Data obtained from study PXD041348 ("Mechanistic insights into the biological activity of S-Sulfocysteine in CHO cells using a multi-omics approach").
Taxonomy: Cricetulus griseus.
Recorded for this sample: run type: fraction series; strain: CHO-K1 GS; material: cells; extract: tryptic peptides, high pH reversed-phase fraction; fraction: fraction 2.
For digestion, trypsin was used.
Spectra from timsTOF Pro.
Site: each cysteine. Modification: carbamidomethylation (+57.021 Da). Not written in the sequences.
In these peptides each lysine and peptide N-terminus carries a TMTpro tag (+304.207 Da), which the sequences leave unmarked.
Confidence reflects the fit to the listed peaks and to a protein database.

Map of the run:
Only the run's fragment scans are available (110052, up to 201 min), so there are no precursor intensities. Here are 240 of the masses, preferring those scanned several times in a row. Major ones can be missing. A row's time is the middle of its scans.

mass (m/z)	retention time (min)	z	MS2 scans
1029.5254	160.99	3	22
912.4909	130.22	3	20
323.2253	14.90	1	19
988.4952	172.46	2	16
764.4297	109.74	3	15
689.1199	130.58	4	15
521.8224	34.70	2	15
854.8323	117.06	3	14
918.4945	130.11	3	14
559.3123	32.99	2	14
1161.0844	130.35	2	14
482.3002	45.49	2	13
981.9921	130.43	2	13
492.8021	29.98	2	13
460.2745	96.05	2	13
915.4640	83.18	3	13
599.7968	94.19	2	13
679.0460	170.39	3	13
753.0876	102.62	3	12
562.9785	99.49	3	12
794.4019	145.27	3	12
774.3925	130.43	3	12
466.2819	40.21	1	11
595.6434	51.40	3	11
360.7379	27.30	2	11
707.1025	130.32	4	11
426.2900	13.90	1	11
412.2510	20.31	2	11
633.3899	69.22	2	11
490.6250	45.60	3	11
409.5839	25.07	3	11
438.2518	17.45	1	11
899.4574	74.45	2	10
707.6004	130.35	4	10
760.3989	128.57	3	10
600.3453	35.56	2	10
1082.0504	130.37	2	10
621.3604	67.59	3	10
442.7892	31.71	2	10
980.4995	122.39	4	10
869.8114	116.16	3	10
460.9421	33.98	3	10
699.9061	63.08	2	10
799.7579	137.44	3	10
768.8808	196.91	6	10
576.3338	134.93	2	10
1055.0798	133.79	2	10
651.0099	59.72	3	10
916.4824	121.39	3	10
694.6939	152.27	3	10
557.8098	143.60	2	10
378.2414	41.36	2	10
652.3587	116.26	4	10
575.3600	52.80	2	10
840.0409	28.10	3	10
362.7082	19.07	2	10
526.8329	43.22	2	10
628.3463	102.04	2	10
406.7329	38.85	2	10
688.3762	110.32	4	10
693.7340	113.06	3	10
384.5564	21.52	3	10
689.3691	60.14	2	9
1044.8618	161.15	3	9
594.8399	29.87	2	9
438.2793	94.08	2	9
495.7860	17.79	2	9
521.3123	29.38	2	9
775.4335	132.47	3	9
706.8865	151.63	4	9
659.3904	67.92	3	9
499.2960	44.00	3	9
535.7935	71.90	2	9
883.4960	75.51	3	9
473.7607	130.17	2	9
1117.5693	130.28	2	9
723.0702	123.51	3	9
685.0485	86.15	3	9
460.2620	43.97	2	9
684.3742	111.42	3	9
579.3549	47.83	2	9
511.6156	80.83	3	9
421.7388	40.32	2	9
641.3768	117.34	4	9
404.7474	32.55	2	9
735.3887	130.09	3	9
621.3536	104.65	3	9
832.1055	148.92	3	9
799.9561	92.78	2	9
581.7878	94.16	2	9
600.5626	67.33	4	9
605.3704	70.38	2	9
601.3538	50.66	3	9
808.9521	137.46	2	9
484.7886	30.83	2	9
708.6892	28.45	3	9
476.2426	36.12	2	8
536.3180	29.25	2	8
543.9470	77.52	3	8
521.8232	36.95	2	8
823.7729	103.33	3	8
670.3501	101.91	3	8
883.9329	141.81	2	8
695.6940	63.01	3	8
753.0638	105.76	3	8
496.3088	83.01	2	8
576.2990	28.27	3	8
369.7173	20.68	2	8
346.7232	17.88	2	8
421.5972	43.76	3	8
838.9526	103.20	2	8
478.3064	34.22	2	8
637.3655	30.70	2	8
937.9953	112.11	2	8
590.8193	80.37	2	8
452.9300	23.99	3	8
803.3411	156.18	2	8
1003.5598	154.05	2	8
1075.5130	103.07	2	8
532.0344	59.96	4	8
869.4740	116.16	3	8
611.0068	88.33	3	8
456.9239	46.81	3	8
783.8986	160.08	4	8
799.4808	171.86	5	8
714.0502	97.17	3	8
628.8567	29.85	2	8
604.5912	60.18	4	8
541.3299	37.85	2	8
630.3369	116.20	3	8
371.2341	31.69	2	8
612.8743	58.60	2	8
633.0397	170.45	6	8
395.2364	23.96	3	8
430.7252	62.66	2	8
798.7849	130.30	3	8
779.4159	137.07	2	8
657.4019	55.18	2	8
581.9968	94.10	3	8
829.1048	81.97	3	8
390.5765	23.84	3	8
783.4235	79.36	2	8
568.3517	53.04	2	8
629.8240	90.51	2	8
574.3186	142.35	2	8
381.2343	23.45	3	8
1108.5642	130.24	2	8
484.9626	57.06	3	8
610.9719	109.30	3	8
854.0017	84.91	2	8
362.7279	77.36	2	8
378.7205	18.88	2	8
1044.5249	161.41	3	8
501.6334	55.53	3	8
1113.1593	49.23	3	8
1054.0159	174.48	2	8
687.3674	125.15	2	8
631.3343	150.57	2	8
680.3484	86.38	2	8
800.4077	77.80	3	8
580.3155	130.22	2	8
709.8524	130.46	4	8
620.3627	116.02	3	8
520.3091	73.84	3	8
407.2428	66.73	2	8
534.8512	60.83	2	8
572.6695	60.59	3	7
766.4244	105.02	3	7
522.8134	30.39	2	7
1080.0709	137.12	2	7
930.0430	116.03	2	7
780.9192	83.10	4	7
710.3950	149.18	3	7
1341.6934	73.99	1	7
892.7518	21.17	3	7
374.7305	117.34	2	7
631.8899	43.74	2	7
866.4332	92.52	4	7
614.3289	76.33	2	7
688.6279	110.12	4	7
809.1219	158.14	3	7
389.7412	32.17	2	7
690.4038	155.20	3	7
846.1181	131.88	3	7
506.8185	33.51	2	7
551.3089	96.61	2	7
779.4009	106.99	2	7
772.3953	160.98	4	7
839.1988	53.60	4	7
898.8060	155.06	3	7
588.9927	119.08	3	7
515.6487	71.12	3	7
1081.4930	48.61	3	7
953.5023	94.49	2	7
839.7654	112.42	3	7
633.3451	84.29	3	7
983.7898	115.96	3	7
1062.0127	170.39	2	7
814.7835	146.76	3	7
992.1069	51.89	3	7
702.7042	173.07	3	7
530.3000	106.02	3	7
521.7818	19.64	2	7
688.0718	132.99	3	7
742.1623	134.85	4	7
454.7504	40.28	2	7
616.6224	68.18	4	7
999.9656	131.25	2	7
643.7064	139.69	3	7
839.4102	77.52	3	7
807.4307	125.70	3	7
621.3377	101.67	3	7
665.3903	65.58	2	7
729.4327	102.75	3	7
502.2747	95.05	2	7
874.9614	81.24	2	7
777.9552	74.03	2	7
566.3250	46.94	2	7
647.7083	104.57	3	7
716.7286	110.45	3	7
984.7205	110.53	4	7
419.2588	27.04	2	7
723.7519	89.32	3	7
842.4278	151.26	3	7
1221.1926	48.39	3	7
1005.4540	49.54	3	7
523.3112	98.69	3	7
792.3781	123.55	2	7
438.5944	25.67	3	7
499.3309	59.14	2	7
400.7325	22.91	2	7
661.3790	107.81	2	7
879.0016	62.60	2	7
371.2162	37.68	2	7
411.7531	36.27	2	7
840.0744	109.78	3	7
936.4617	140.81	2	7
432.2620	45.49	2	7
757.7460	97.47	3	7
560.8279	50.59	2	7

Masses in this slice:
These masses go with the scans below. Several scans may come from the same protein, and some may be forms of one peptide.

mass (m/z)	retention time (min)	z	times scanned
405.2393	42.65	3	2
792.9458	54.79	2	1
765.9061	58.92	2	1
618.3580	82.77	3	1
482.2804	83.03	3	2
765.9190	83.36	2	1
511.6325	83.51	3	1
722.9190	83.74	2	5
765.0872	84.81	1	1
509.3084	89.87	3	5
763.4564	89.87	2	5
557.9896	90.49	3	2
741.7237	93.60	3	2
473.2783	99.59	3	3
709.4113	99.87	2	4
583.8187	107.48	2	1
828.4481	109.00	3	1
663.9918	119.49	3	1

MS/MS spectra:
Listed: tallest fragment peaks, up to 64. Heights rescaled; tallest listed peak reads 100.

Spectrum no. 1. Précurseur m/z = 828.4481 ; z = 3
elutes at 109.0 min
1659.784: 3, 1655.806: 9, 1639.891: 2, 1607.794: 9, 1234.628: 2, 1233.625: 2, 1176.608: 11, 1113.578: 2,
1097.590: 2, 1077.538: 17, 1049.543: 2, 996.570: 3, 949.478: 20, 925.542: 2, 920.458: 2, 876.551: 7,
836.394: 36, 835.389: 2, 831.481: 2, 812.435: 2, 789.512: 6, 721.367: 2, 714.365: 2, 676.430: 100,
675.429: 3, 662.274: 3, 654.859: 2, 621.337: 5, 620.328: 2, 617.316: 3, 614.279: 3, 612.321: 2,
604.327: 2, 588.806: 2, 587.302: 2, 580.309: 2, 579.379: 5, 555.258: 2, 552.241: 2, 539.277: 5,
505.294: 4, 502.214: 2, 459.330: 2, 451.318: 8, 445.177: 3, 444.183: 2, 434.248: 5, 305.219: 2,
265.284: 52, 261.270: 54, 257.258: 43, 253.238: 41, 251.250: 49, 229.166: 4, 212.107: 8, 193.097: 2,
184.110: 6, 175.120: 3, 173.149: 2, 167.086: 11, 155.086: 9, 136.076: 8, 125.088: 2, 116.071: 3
Peaks accounted for: y1+ +K (451.318), y2+ +Q (579.379), y3+ +P (676.430), y4+ +I (789.512), y5+ +S (876.551), b2+ +EA (505.294), b3+ +D (620.328), b4+ +T (721.367), b5+ +D (836.394), b6+ +I (949.478), b7+ +Q (1077.538), b8+ +V (1176.608), b9+ +G (1233.625), b12+ +PNY (1607.794), a7+ (1049.543), Y immonium (136.076), b9+ isotope (1234.628)
Assignment: EADTDIQVGPNYSIPQK
Confidence in the match: 0.99
From: tRNA (guanine(27)-N(2))-dimethyltransferase (Trmt1l, A0A9J7G2V4)

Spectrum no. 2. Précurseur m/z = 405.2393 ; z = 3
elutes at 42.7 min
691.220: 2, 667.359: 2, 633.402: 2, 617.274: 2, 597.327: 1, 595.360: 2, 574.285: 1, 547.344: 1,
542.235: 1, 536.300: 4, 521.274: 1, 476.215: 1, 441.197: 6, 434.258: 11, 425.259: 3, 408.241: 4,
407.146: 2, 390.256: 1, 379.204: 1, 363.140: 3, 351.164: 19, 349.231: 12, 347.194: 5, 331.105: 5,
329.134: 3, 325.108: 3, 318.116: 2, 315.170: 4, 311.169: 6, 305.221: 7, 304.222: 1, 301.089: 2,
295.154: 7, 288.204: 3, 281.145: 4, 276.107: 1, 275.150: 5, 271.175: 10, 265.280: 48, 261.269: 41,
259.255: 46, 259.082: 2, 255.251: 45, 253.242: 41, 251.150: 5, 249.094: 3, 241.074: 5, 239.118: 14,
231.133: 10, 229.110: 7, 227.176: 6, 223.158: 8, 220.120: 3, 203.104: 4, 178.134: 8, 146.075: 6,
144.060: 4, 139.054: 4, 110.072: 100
Peaks accounted for: y2+ +LR (288.204), y3+ +H (425.259), y5+ +NQ (667.359), b1+ +E (434.258), b2+ +L (547.344), y2-NH3+ (271.175), y3-NH3+ (408.241), y4-NH3+ (536.300), H immonium (110.072)
Assignment: ELNQHLR
Confidence in the match: 0.75
Runners-up: EINQHIR - 0.10; something unlisted - 0.15
Leucine and isoleucine cannot be told apart here.
From: Transcription factor MafG (Mafg, A0A9J7JNS4)

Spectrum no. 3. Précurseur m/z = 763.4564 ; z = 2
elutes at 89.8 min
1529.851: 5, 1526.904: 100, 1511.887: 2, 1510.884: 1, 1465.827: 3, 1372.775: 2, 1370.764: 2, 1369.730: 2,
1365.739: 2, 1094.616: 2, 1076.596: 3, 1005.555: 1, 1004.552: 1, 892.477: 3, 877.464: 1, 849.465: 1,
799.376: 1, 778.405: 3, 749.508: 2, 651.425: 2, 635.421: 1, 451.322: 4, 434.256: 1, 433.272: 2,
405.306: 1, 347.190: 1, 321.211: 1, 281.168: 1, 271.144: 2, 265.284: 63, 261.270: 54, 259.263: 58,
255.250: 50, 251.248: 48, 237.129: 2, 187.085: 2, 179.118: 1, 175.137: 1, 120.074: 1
Peaks accounted for: y1+ +K (451.322), b1+ +Q (433.272), b4+ +TED (778.405), b6+ +IL (1004.552), y7-NH3+ (1076.596), b6+ isotope (1005.555)
Assignment: QTEDILAK
Confidence in the match: 0.50
Runners-up: something unlisted - 0.50
From: Hydroxyacyl-coenzyme A dehydrogenase, mitochondrial (Hadh, A0A9J7F9H9), if the peptide is right

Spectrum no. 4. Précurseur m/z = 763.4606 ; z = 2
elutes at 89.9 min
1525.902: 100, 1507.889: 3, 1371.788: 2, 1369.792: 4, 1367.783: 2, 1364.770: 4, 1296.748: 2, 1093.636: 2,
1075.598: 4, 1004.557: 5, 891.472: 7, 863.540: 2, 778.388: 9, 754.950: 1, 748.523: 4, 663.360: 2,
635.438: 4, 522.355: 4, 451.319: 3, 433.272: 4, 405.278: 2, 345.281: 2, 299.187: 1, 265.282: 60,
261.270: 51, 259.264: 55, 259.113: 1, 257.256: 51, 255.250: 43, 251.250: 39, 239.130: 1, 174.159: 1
Peaks accounted for: y1+ +K (451.319), y2+ +A (522.355), y3+ +L (635.438), y4+ +I (748.523), y7+ +TED (1093.636), b1+ +Q (433.272), b3+ +TE (663.360), b4+ +D (778.388), b5+ +I (891.472), b6+ +L (1004.557), b7+ +A (1075.598), a1+ (405.278), precursor+ (1525.902)
Assignment: QTEDILAK
Confidence in the match: 0.90
From: Hydroxyacyl-coenzyme A dehydrogenase, mitochondrial (Hadh, A0A9J7F9H9)

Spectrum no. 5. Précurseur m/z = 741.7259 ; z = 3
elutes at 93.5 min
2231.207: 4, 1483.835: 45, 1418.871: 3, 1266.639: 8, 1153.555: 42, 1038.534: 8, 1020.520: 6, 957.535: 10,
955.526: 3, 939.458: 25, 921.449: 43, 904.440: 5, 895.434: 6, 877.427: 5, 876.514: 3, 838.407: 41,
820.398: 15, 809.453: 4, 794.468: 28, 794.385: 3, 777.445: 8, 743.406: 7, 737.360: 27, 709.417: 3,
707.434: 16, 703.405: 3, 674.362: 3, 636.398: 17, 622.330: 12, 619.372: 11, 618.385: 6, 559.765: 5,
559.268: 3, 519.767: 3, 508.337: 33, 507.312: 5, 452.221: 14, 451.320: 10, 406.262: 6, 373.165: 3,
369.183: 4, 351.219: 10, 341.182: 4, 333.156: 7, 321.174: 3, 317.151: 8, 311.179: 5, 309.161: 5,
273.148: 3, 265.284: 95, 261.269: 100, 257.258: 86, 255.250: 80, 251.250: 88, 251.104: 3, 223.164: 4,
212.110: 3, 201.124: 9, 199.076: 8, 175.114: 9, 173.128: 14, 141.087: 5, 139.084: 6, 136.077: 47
Peaks accounted for: y1+ +K (451.320), y2+ +G (508.337), y3+ +Q (636.398), y4+ +A (707.434), y5+ +S (794.468), y6+ +Y (957.535), b1+ +T (406.262), b2+ +T (507.312), b3+ +D (622.330), b4+ +D (737.360), b5+ +T (838.407), b6+ +T (939.458), b7+ +V (1038.534), b8+ +D (1153.555), b9+ +I (1266.639), y3-H2O+ (618.385), y3-NH3+ (619.372), y5-NH3+ (777.445), b5-H2O+ (820.398), b6-H2O+ (921.449), b7-H2O+ (1020.520), Y immonium (136.077)
Assignment: TTDDTTVDIYSAQGK
Confidence in the match: 0.99
From: tRNA (guanine(27)-N(2))-dimethyltransferase (Trmt1l, A0A9J7G2V4)

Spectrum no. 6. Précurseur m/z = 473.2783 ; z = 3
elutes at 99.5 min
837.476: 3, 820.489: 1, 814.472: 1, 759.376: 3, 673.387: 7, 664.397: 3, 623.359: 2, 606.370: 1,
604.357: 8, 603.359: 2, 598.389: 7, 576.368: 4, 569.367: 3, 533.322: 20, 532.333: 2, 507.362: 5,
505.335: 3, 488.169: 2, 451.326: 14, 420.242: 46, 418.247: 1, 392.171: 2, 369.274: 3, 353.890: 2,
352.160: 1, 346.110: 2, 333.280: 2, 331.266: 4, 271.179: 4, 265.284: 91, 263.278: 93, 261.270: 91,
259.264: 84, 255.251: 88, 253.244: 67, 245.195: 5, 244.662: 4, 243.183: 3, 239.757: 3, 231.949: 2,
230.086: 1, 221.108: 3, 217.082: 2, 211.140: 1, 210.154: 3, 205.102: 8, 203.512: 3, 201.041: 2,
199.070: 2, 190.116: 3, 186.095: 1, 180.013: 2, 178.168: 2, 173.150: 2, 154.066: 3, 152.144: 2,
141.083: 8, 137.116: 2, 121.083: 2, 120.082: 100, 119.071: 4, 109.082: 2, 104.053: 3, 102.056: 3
Peaks accounted for: y1+ +K (451.326), y2+ +F (598.389), y4+ +SE (814.472), b1+ +D (420.242), b2+ +I (533.322), b3+ +A (604.357), b4-H2O+ (673.387), a2+ (505.335), a3+ (576.368), E immonium (102.056), F immonium (120.082)
Assignment: DIASEFK
Confidence in the match: 0.95
From: Atlastin GTPase 3 (Atl3, A0A8C2QK54)

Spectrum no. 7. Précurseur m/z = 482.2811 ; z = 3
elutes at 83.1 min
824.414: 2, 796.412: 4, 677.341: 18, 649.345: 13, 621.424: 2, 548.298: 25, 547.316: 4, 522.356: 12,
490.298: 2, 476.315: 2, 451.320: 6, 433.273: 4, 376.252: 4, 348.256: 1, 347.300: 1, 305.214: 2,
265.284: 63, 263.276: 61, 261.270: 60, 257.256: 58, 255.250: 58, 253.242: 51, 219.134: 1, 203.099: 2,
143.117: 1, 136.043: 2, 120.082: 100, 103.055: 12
Peaks accounted for: y1+ +K (451.320), y2+ +A (522.356), y3+ +V (621.424), b1+ +A (376.252), b2+ +G (433.273), b3+ +D (548.298), b4+ +E (677.341), b5+ +F (824.414), a1+ (348.256), a4+ (649.345), a5+ (796.412), F immonium (120.082), whole tag (305.214)
Assignment: AGDEFVAK
Confidence in the match: 0.99
From: Hydroxyacyl-coenzyme A dehydrogenase, mitochondrial (Hadh, A0A9J7F9H9)

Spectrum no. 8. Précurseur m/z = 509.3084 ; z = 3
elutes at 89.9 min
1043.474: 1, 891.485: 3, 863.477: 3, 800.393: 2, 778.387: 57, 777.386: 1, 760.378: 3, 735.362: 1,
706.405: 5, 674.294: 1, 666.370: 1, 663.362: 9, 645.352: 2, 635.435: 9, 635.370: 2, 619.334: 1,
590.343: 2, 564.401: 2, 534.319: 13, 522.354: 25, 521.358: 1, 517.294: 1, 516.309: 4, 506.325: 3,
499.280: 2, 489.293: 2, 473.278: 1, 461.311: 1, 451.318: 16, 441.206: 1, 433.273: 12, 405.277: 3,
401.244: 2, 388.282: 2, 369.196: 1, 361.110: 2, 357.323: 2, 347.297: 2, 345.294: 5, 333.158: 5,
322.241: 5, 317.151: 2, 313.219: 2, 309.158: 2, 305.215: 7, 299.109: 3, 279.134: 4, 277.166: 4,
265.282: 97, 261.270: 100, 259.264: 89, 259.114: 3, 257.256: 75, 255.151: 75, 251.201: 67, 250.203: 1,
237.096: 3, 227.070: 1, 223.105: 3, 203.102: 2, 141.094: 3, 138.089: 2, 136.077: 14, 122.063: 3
The same neutral mass as scan 4, in a different charge state and at about the same time. Recurring here: that scan's b1+, b3+, b4+, y1+, y2+ and y3+.
Peaks accounted for: y1+ +K (451.318), y2+ +A (522.354), y3+ +L (635.435), b1+ +Q (433.273), b2+ +T (534.319), b3+ +E (663.362), b4+ +D (778.387), b2-H2O+ (516.309), b2-NH3+ (517.294), b3-H2O+ (645.352), b4-H2O+ (760.378), a1+ (405.277), a2+ (506.325), a3+ (635.370), whole tag (305.215)
Assignment: QTEDILAK
Confidence in the match: 0.99
From: Hydroxyacyl-coenzyme A dehydrogenase, mitochondrial (Hadh, A0A9J7F9H9)

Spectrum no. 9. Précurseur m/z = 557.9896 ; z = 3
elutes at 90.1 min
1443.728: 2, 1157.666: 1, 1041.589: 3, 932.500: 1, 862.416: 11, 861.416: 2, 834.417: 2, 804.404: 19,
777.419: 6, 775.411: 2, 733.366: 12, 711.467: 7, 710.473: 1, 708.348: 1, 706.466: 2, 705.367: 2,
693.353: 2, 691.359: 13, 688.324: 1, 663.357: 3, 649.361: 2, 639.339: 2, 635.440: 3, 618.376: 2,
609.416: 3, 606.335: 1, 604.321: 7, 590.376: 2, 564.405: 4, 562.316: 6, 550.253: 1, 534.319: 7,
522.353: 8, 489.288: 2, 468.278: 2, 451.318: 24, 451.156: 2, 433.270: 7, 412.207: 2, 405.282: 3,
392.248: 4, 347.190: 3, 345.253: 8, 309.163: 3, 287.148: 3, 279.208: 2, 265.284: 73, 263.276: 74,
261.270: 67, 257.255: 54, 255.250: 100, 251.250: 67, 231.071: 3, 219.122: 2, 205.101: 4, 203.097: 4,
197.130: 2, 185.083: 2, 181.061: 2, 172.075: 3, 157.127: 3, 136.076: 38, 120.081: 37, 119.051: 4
Peaks accounted for: y1+ +K (451.318), y2+ +I (564.405), y3+ +F (711.467), b1+ +Q (433.270), b2+ +E (562.316), b3+ +E (691.359), b5+ +NG (862.416), a1+ (405.282), a2+ (534.319), a3+ (663.357), F immonium (120.081)
Assignment: QEENGVFIK
Confidence in the match: 0.99
From: tRNA (guanine(27)-N(2))-dimethyltransferase (Trmt1l, A0A9J7G2V4)
Probable second peptide in the scan: SPDEAYAIAK, charge 3, m/z 558.32; its peaks: y2+ (522.353), b3+ (604.321), y3+ (635.440), b4+ (733.366), b5+ (804.404)

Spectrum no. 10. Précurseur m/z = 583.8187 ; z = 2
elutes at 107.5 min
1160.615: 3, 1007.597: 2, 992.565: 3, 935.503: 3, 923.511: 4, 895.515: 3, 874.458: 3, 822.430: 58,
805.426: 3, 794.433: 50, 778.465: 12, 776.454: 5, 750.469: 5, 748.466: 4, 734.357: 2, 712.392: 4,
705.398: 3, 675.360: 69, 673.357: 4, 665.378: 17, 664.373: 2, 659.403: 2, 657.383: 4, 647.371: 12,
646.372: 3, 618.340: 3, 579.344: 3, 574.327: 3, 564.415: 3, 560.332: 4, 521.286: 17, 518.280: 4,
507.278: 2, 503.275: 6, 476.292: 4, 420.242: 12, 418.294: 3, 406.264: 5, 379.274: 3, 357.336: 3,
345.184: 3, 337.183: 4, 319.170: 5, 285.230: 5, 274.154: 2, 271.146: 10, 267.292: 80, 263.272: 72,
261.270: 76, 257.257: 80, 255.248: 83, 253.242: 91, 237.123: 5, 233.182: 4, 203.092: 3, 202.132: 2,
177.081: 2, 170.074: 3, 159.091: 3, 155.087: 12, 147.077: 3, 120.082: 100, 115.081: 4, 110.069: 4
Peaks accounted for: b1+ +D (420.242), b2+ +T (521.286), b3+ +P (618.340), b4+ +G (675.360), b5+ +F (822.430), b6+ +I (935.503), b2-H2O+ (503.275), a5+ (794.433), F immonium (120.082)
Assignment: DTPGFIVN
Confidence in the match: 0.95
From: Hydroxyacyl-coenzyme A dehydrogenase, mitochondrial (Hadh, A0A9J7F9H9)

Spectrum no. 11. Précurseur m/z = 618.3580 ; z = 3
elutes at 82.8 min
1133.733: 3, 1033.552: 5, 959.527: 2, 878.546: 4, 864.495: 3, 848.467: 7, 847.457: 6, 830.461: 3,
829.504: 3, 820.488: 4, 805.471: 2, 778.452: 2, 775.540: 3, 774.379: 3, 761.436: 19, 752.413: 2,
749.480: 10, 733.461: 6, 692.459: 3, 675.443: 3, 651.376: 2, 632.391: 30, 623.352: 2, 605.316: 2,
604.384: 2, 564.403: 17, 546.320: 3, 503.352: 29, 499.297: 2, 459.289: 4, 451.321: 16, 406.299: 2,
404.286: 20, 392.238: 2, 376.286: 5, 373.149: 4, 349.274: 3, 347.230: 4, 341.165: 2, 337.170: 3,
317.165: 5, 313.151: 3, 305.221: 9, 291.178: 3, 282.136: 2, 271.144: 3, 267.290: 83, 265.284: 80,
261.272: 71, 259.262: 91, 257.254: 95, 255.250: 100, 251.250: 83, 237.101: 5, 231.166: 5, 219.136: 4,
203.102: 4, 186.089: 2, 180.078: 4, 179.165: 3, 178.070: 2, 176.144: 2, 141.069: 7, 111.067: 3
Peaks accounted for: y1+ +K (451.321), y2+ +L (564.403), y3+ +Q (692.459), y4+ +G (749.480), b1+ +V (404.286), b2+ +V (503.352), b3+ +E (632.391), b4+ +E (761.436), b5+ +S (848.467), b7+ +QG (1033.552), y3-NH3+ (675.443), b5-H2O+ (830.461), a1+ (376.286)
Assignment: VVEESQGAGQLK
Confidence in the match: 0.99
From: Cdc42 GTPase-activating protein (Arhgap31, G3I1K2)

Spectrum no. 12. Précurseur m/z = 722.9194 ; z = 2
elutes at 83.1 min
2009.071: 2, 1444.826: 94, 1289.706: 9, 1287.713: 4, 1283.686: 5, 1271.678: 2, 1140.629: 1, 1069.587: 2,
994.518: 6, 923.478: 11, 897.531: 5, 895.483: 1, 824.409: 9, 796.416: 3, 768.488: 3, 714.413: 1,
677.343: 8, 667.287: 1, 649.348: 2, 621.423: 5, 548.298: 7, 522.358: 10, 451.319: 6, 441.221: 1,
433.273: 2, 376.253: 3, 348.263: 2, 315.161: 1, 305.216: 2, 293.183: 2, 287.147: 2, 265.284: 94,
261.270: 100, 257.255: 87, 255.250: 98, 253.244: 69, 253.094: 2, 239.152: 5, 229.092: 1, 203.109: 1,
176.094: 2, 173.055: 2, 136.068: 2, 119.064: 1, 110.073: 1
Same neutral mass as scan 7, in a different charge state and at about the same time. Recurring here: that scan's b1+, b2+, b3+, b4+, b5+, y1+, y2+ and y3+.
Peaks accounted for: y1+ +K (451.319), y2+ +A (522.358), y3+ +V (621.423), y4+ +F (768.488), y5+ +E (897.531), y7+ +GD (1069.587), b1+ +A (376.253), b2+ +G (433.273), b3+ +D (548.298), b4+ +E (677.343), b5+ +F (824.409), b6+ +V (923.478), b7+ +A (994.518), a1+ (348.263), a4+ (649.348), a5+ (796.416), a6+ (895.483), precursor-NH3++ (714.413), precursor+ (1444.826), whole tag (305.216)
Assignment: AGDEFVAK
Confidence in the match: 0.90
From: Hydroxyacyl-coenzyme A dehydrogenase, mitochondrial (Hadh, A0A9J7F9H9)

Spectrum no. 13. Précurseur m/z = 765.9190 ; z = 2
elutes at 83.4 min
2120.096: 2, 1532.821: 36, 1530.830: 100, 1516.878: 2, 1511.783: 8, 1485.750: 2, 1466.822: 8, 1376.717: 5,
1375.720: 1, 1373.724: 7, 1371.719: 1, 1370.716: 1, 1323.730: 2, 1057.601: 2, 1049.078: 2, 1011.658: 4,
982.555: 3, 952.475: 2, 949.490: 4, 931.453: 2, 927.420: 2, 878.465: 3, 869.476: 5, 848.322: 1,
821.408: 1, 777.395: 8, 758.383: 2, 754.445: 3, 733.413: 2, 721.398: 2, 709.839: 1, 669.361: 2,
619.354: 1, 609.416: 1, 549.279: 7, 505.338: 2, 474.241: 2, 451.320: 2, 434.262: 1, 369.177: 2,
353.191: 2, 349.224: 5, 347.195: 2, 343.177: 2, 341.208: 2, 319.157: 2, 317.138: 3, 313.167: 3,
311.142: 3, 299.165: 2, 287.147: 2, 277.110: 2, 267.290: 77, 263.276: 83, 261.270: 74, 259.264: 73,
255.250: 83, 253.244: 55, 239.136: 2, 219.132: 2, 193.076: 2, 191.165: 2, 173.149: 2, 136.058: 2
Peaks accounted for: y1+ +K (451.320), y4+ +TAM (754.445), y5+ +D (869.476), y6+ +I (982.555), b1+ +E (434.262), b2+ +D (549.279), b4+ +ID (777.395), b6+ +TA (949.490), b6-H2O+ (931.453), precursor+ (1530.830)
Assignment: EDIDTAMK
Confidence in the match: 0.90
From: Hydroxyacyl-coenzyme A dehydrogenase, mitochondrial (Hadh, A0A9J7F9H9)

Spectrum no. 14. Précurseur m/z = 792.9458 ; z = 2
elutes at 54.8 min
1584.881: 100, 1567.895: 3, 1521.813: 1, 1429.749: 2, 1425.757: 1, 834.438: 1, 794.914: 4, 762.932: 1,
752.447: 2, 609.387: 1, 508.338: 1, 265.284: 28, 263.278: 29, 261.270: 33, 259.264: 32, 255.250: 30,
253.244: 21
Peaks accounted for: y4+ (752.447), precursor+ (1584.881)
Assignment: GPTSADETAK
Confidence in the match: 0.60
Runners-up: something unlisted - 0.40
From: tRNA (guanine(27)-N(2))-dimethyltransferase (Trmt1l, A0A9J7G2V4), if the peptide is right

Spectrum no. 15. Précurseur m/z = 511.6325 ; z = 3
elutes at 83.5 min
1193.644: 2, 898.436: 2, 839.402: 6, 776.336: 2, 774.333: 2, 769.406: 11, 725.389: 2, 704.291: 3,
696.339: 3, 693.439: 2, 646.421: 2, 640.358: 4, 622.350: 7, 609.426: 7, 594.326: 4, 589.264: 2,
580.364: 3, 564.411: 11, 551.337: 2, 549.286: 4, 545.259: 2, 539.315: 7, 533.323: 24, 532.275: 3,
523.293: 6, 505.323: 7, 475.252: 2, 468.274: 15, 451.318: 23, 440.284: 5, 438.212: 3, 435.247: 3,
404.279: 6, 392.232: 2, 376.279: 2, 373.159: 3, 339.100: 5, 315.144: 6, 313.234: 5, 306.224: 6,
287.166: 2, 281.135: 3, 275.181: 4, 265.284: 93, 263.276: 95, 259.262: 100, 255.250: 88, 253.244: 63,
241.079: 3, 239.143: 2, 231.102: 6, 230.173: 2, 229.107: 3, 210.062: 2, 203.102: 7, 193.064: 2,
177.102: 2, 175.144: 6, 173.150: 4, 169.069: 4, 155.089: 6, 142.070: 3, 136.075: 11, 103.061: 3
Peaks accounted for: y1+ +K (451.318), y2+ +L (564.411), b1+ +Y (468.274), b2+ +A (539.315), b3+ +T (640.358), b4+ +E (769.406), b5+ +E (898.436), b3-H2O+ (622.350), a1+ (440.284), Y immonium (136.075)
Assignment: YATEEALK
Confidence in the match: 0.90
From: Ubiquitin-conjugating enzyme E2 H (Ube2h, A0A8C2MWL1)

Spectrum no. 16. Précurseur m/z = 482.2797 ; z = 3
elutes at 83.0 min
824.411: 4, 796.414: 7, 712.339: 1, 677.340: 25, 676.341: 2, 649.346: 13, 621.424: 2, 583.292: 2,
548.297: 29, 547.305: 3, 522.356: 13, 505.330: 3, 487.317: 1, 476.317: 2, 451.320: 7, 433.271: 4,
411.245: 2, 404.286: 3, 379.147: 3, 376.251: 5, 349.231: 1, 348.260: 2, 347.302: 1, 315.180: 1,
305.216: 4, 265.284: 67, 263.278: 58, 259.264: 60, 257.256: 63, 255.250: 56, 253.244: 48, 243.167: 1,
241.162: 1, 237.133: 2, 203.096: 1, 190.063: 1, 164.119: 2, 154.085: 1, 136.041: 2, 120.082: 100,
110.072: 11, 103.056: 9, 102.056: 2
Same precursor as scan 7 and at about the same time. Recurring here: that scan's b1+, b2+, b3+, b4+, b5+, y1+, y2+ and y3+.
Peaks accounted for: y1+ +K (451.320), y2+ +A (522.356), y3+ +V (621.424), b1+ +A (376.251), b2+ +G (433.271), b3+ +D (548.297), b4+ +E (677.340), b5+ +F (824.411), y2-NH3+ (505.330), a1+ (348.260), a4+ (649.346), a5+ (796.414), E immonium (102.056), F immonium (120.082), whole tag (305.216)
Assignment: AGDEFVAK
Confidence in the match: 0.99
From: Hydroxyacyl-coenzyme A dehydrogenase, mitochondrial (Hadh, A0A9J7F9H9)

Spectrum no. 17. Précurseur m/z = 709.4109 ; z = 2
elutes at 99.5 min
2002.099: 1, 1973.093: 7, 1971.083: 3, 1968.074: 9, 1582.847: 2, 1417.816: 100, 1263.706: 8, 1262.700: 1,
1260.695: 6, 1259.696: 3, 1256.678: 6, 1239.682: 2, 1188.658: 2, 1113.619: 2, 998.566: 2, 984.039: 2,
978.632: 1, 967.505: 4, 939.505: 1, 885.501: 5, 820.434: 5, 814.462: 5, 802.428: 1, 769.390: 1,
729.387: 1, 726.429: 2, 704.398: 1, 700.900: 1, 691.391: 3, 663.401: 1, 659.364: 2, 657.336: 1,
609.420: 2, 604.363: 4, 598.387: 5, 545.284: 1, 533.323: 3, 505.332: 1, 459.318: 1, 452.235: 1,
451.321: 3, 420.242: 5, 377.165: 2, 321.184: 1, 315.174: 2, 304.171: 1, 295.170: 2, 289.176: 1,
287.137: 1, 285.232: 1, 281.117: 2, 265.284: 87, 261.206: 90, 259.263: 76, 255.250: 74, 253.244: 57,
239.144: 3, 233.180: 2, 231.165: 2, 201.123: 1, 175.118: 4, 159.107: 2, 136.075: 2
Same neutral mass as scan 6, in a different charge state and at about the same time. Recurring here: that scan's b1+, b2+, b3+, y1+, y2+ and y4+.
Peaks accounted for: y1+ +K (451.321), y2+ +F (598.387), y4+ +SE (814.462), y5+ +A (885.501), y6+ +I (998.566), b1+ +D (420.242), b2+ +I (533.323), b3+ +A (604.363), b4+ +S (691.391), b5+ +E (820.434), b6+ +F (967.505), b5-H2O+ (802.428), a2+ (505.332), a4+ (663.401), a6+ (939.505), precursor-NH3++ (700.900), precursor+ (1417.816)
Assignment: DIASEFK
Confidence in the match: 0.90
From: Atlastin GTPase 3 (Atl3, A0A8C2QK54)

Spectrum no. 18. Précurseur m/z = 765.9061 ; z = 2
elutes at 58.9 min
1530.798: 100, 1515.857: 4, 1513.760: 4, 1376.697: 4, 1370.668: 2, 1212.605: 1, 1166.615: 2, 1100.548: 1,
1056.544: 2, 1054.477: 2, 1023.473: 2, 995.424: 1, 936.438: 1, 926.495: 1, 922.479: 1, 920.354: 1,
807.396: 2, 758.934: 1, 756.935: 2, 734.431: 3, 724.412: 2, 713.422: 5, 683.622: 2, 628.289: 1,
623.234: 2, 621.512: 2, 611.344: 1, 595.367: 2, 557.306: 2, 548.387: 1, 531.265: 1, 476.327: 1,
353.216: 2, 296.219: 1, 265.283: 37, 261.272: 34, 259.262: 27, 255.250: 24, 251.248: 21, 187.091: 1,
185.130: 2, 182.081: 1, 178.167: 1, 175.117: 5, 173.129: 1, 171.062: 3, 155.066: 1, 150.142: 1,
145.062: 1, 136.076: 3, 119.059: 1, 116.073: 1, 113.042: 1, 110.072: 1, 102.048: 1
Peaks accounted for: y3+ +SGK (595.367), y4+ +E (724.412), y6+ +AM (926.495), b6+ (807.396), b7+ +E (936.438), b8+ +S (1023.473), precursor+ (1530.798)
Assignment: GAGDAMESGK
Confidence in the match: 0.60
Runners-up: something unlisted - 0.40
From: Atlastin GTPase 3 (Atl3, A0A8C2QK54), if the peptide is right

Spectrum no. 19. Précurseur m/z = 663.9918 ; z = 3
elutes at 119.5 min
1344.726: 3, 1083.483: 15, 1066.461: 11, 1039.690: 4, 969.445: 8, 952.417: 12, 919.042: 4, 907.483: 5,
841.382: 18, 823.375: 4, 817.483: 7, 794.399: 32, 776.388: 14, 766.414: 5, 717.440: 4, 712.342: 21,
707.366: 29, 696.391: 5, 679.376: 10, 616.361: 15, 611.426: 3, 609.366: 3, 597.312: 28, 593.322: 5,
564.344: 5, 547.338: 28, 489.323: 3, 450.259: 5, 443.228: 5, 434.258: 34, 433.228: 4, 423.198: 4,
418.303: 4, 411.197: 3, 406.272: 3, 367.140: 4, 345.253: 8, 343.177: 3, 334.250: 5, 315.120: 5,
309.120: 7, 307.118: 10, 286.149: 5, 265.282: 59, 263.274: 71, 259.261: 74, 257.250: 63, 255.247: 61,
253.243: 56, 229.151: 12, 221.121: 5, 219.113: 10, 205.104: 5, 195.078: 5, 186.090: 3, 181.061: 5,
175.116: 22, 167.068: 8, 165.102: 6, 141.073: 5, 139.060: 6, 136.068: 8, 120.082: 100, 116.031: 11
Peaks accounted for: y1+ +R (175.116), y4+ +FFQ (597.312), y5+ +D (712.342), y6+ +E (841.382), y7+ +Q (969.445), y8+ +N (1083.483), b1+ +E (434.258), b2+ +L (547.338), b3+ +C (707.366), b4+ +S (794.399), b5+ +L (907.483), y2-NH3+ (286.149), y6-H2O+ (823.375), y7-NH3+ (952.417), y8-NH3+ (1066.461), b4-H2O+ (776.388), a3+ (679.376), internal FFQ (423.198), F immonium (120.082)
Assignment: ELCSLNQEDFFQR
Confidence in the match: 0.99
From: GA-binding protein alpha chain (I79_011929, G3HMG5)

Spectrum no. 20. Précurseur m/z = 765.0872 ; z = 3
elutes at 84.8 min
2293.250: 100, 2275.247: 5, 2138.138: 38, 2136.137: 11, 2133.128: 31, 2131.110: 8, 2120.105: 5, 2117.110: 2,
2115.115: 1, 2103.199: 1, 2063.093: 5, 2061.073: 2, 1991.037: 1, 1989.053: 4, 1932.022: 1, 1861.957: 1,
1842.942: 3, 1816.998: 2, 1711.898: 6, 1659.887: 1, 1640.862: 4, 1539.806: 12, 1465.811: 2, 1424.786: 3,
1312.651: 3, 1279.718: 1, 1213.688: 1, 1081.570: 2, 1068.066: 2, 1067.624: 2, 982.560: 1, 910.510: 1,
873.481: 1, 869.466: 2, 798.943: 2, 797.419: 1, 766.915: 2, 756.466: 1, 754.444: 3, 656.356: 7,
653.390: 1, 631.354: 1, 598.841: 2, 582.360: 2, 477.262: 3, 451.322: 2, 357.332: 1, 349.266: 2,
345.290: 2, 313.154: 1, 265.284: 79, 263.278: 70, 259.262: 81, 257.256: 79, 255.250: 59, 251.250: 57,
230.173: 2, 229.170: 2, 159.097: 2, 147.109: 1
Compared with scan 13, the neutral mass is about 762.42 Da heavier. The peaks in common include that scan's y1+, y4+, y5+ and y6+. Moved by the same mass: scan 13's b4+ to 1539.806 (b9+ here), b6+ to 1711.898 (b11+ here).
Peaks accounted for: y1+ +K (451.322), y2+ +M (582.360), y3+ +A (653.390), y4+ +T (754.444), y5+ +D (869.466), y6+ +I (982.560), y10++ (873.481), y11+ +A (1816.998), y12+ +D (1932.022), b2+ +GD (477.262), b5+ +ASK (1067.624), b6++ +E (598.841), b7++ +D (656.356), b8+ +I (1424.786), b9+ +D (1539.806), b10+ +T (1640.862), b11+ +A (1711.898), b12+ +M (1842.942), precursor+ (2293.250)
Assignment: GDASKEDIDTAMK
Confidence in the match: 0.90
From: Hydroxyacyl-coenzyme A dehydrogenase, mitochondrial (Hadh, A0A9J7F9H9)

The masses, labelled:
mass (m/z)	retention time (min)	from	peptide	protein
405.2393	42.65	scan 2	ELNQHLR (I or L uncertain)	Mafg
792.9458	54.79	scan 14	GPTSADETAK (uncertain)	Trmt1l, if the peptide is right
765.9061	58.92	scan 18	GAGDAMESGK (uncertain)	Atl3, if the peptide is right
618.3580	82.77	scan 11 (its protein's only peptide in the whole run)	VVEESQGAGQLK	Arhgap31 (rests on one peptide)
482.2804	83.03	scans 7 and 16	AGDEFVAK	Hadh
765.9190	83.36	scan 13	EDIDTAMK	Hadh
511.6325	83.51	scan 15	YATEEALK	Ube2h
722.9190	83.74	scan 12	AGDEFVAK	Hadh
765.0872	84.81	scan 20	GDASKEDIDTAMK	Hadh
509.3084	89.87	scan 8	QTEDILAK	Hadh
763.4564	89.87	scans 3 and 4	QTEDILAK	Hadh
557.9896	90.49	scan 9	QEENGVFIK	Trmt1l
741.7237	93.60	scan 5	TTDDTTVDIYSAQGK	Trmt1l
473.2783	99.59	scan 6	DIASEFK	Atl3
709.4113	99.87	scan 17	DIASEFK	Atl3
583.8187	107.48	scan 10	DTPGFIVN	Hadh
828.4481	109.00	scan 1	EADTDIQVGPNYSIPQK	Trmt1l
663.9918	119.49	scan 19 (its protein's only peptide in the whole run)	ELCSLNQEDFFQR	GA-binding protein alpha chain (G3HMG5) (rests on one peptide)

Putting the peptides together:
- Scans 1, 5 and 9: 3 peptides of tRNA (guanine(27)-N(2))-dimethyltransferase (Trmt1l, A0A9J7G2V4). These scans cover residues 234-250 and 587-610 of its 734 residues. Scan 14 may belong here too.
- Scans 4, 7, 8, 10, 12, 13, 16 and 20: 5 peptides of Hydroxyacyl-coenzyme A dehydrogenase, mitochondrial (Hadh, A0A9J7F9H9). These scans cover residues 58-65, 88-95, 213-220 and 237-249 of its 314 residues. Scan 3 may belong here too.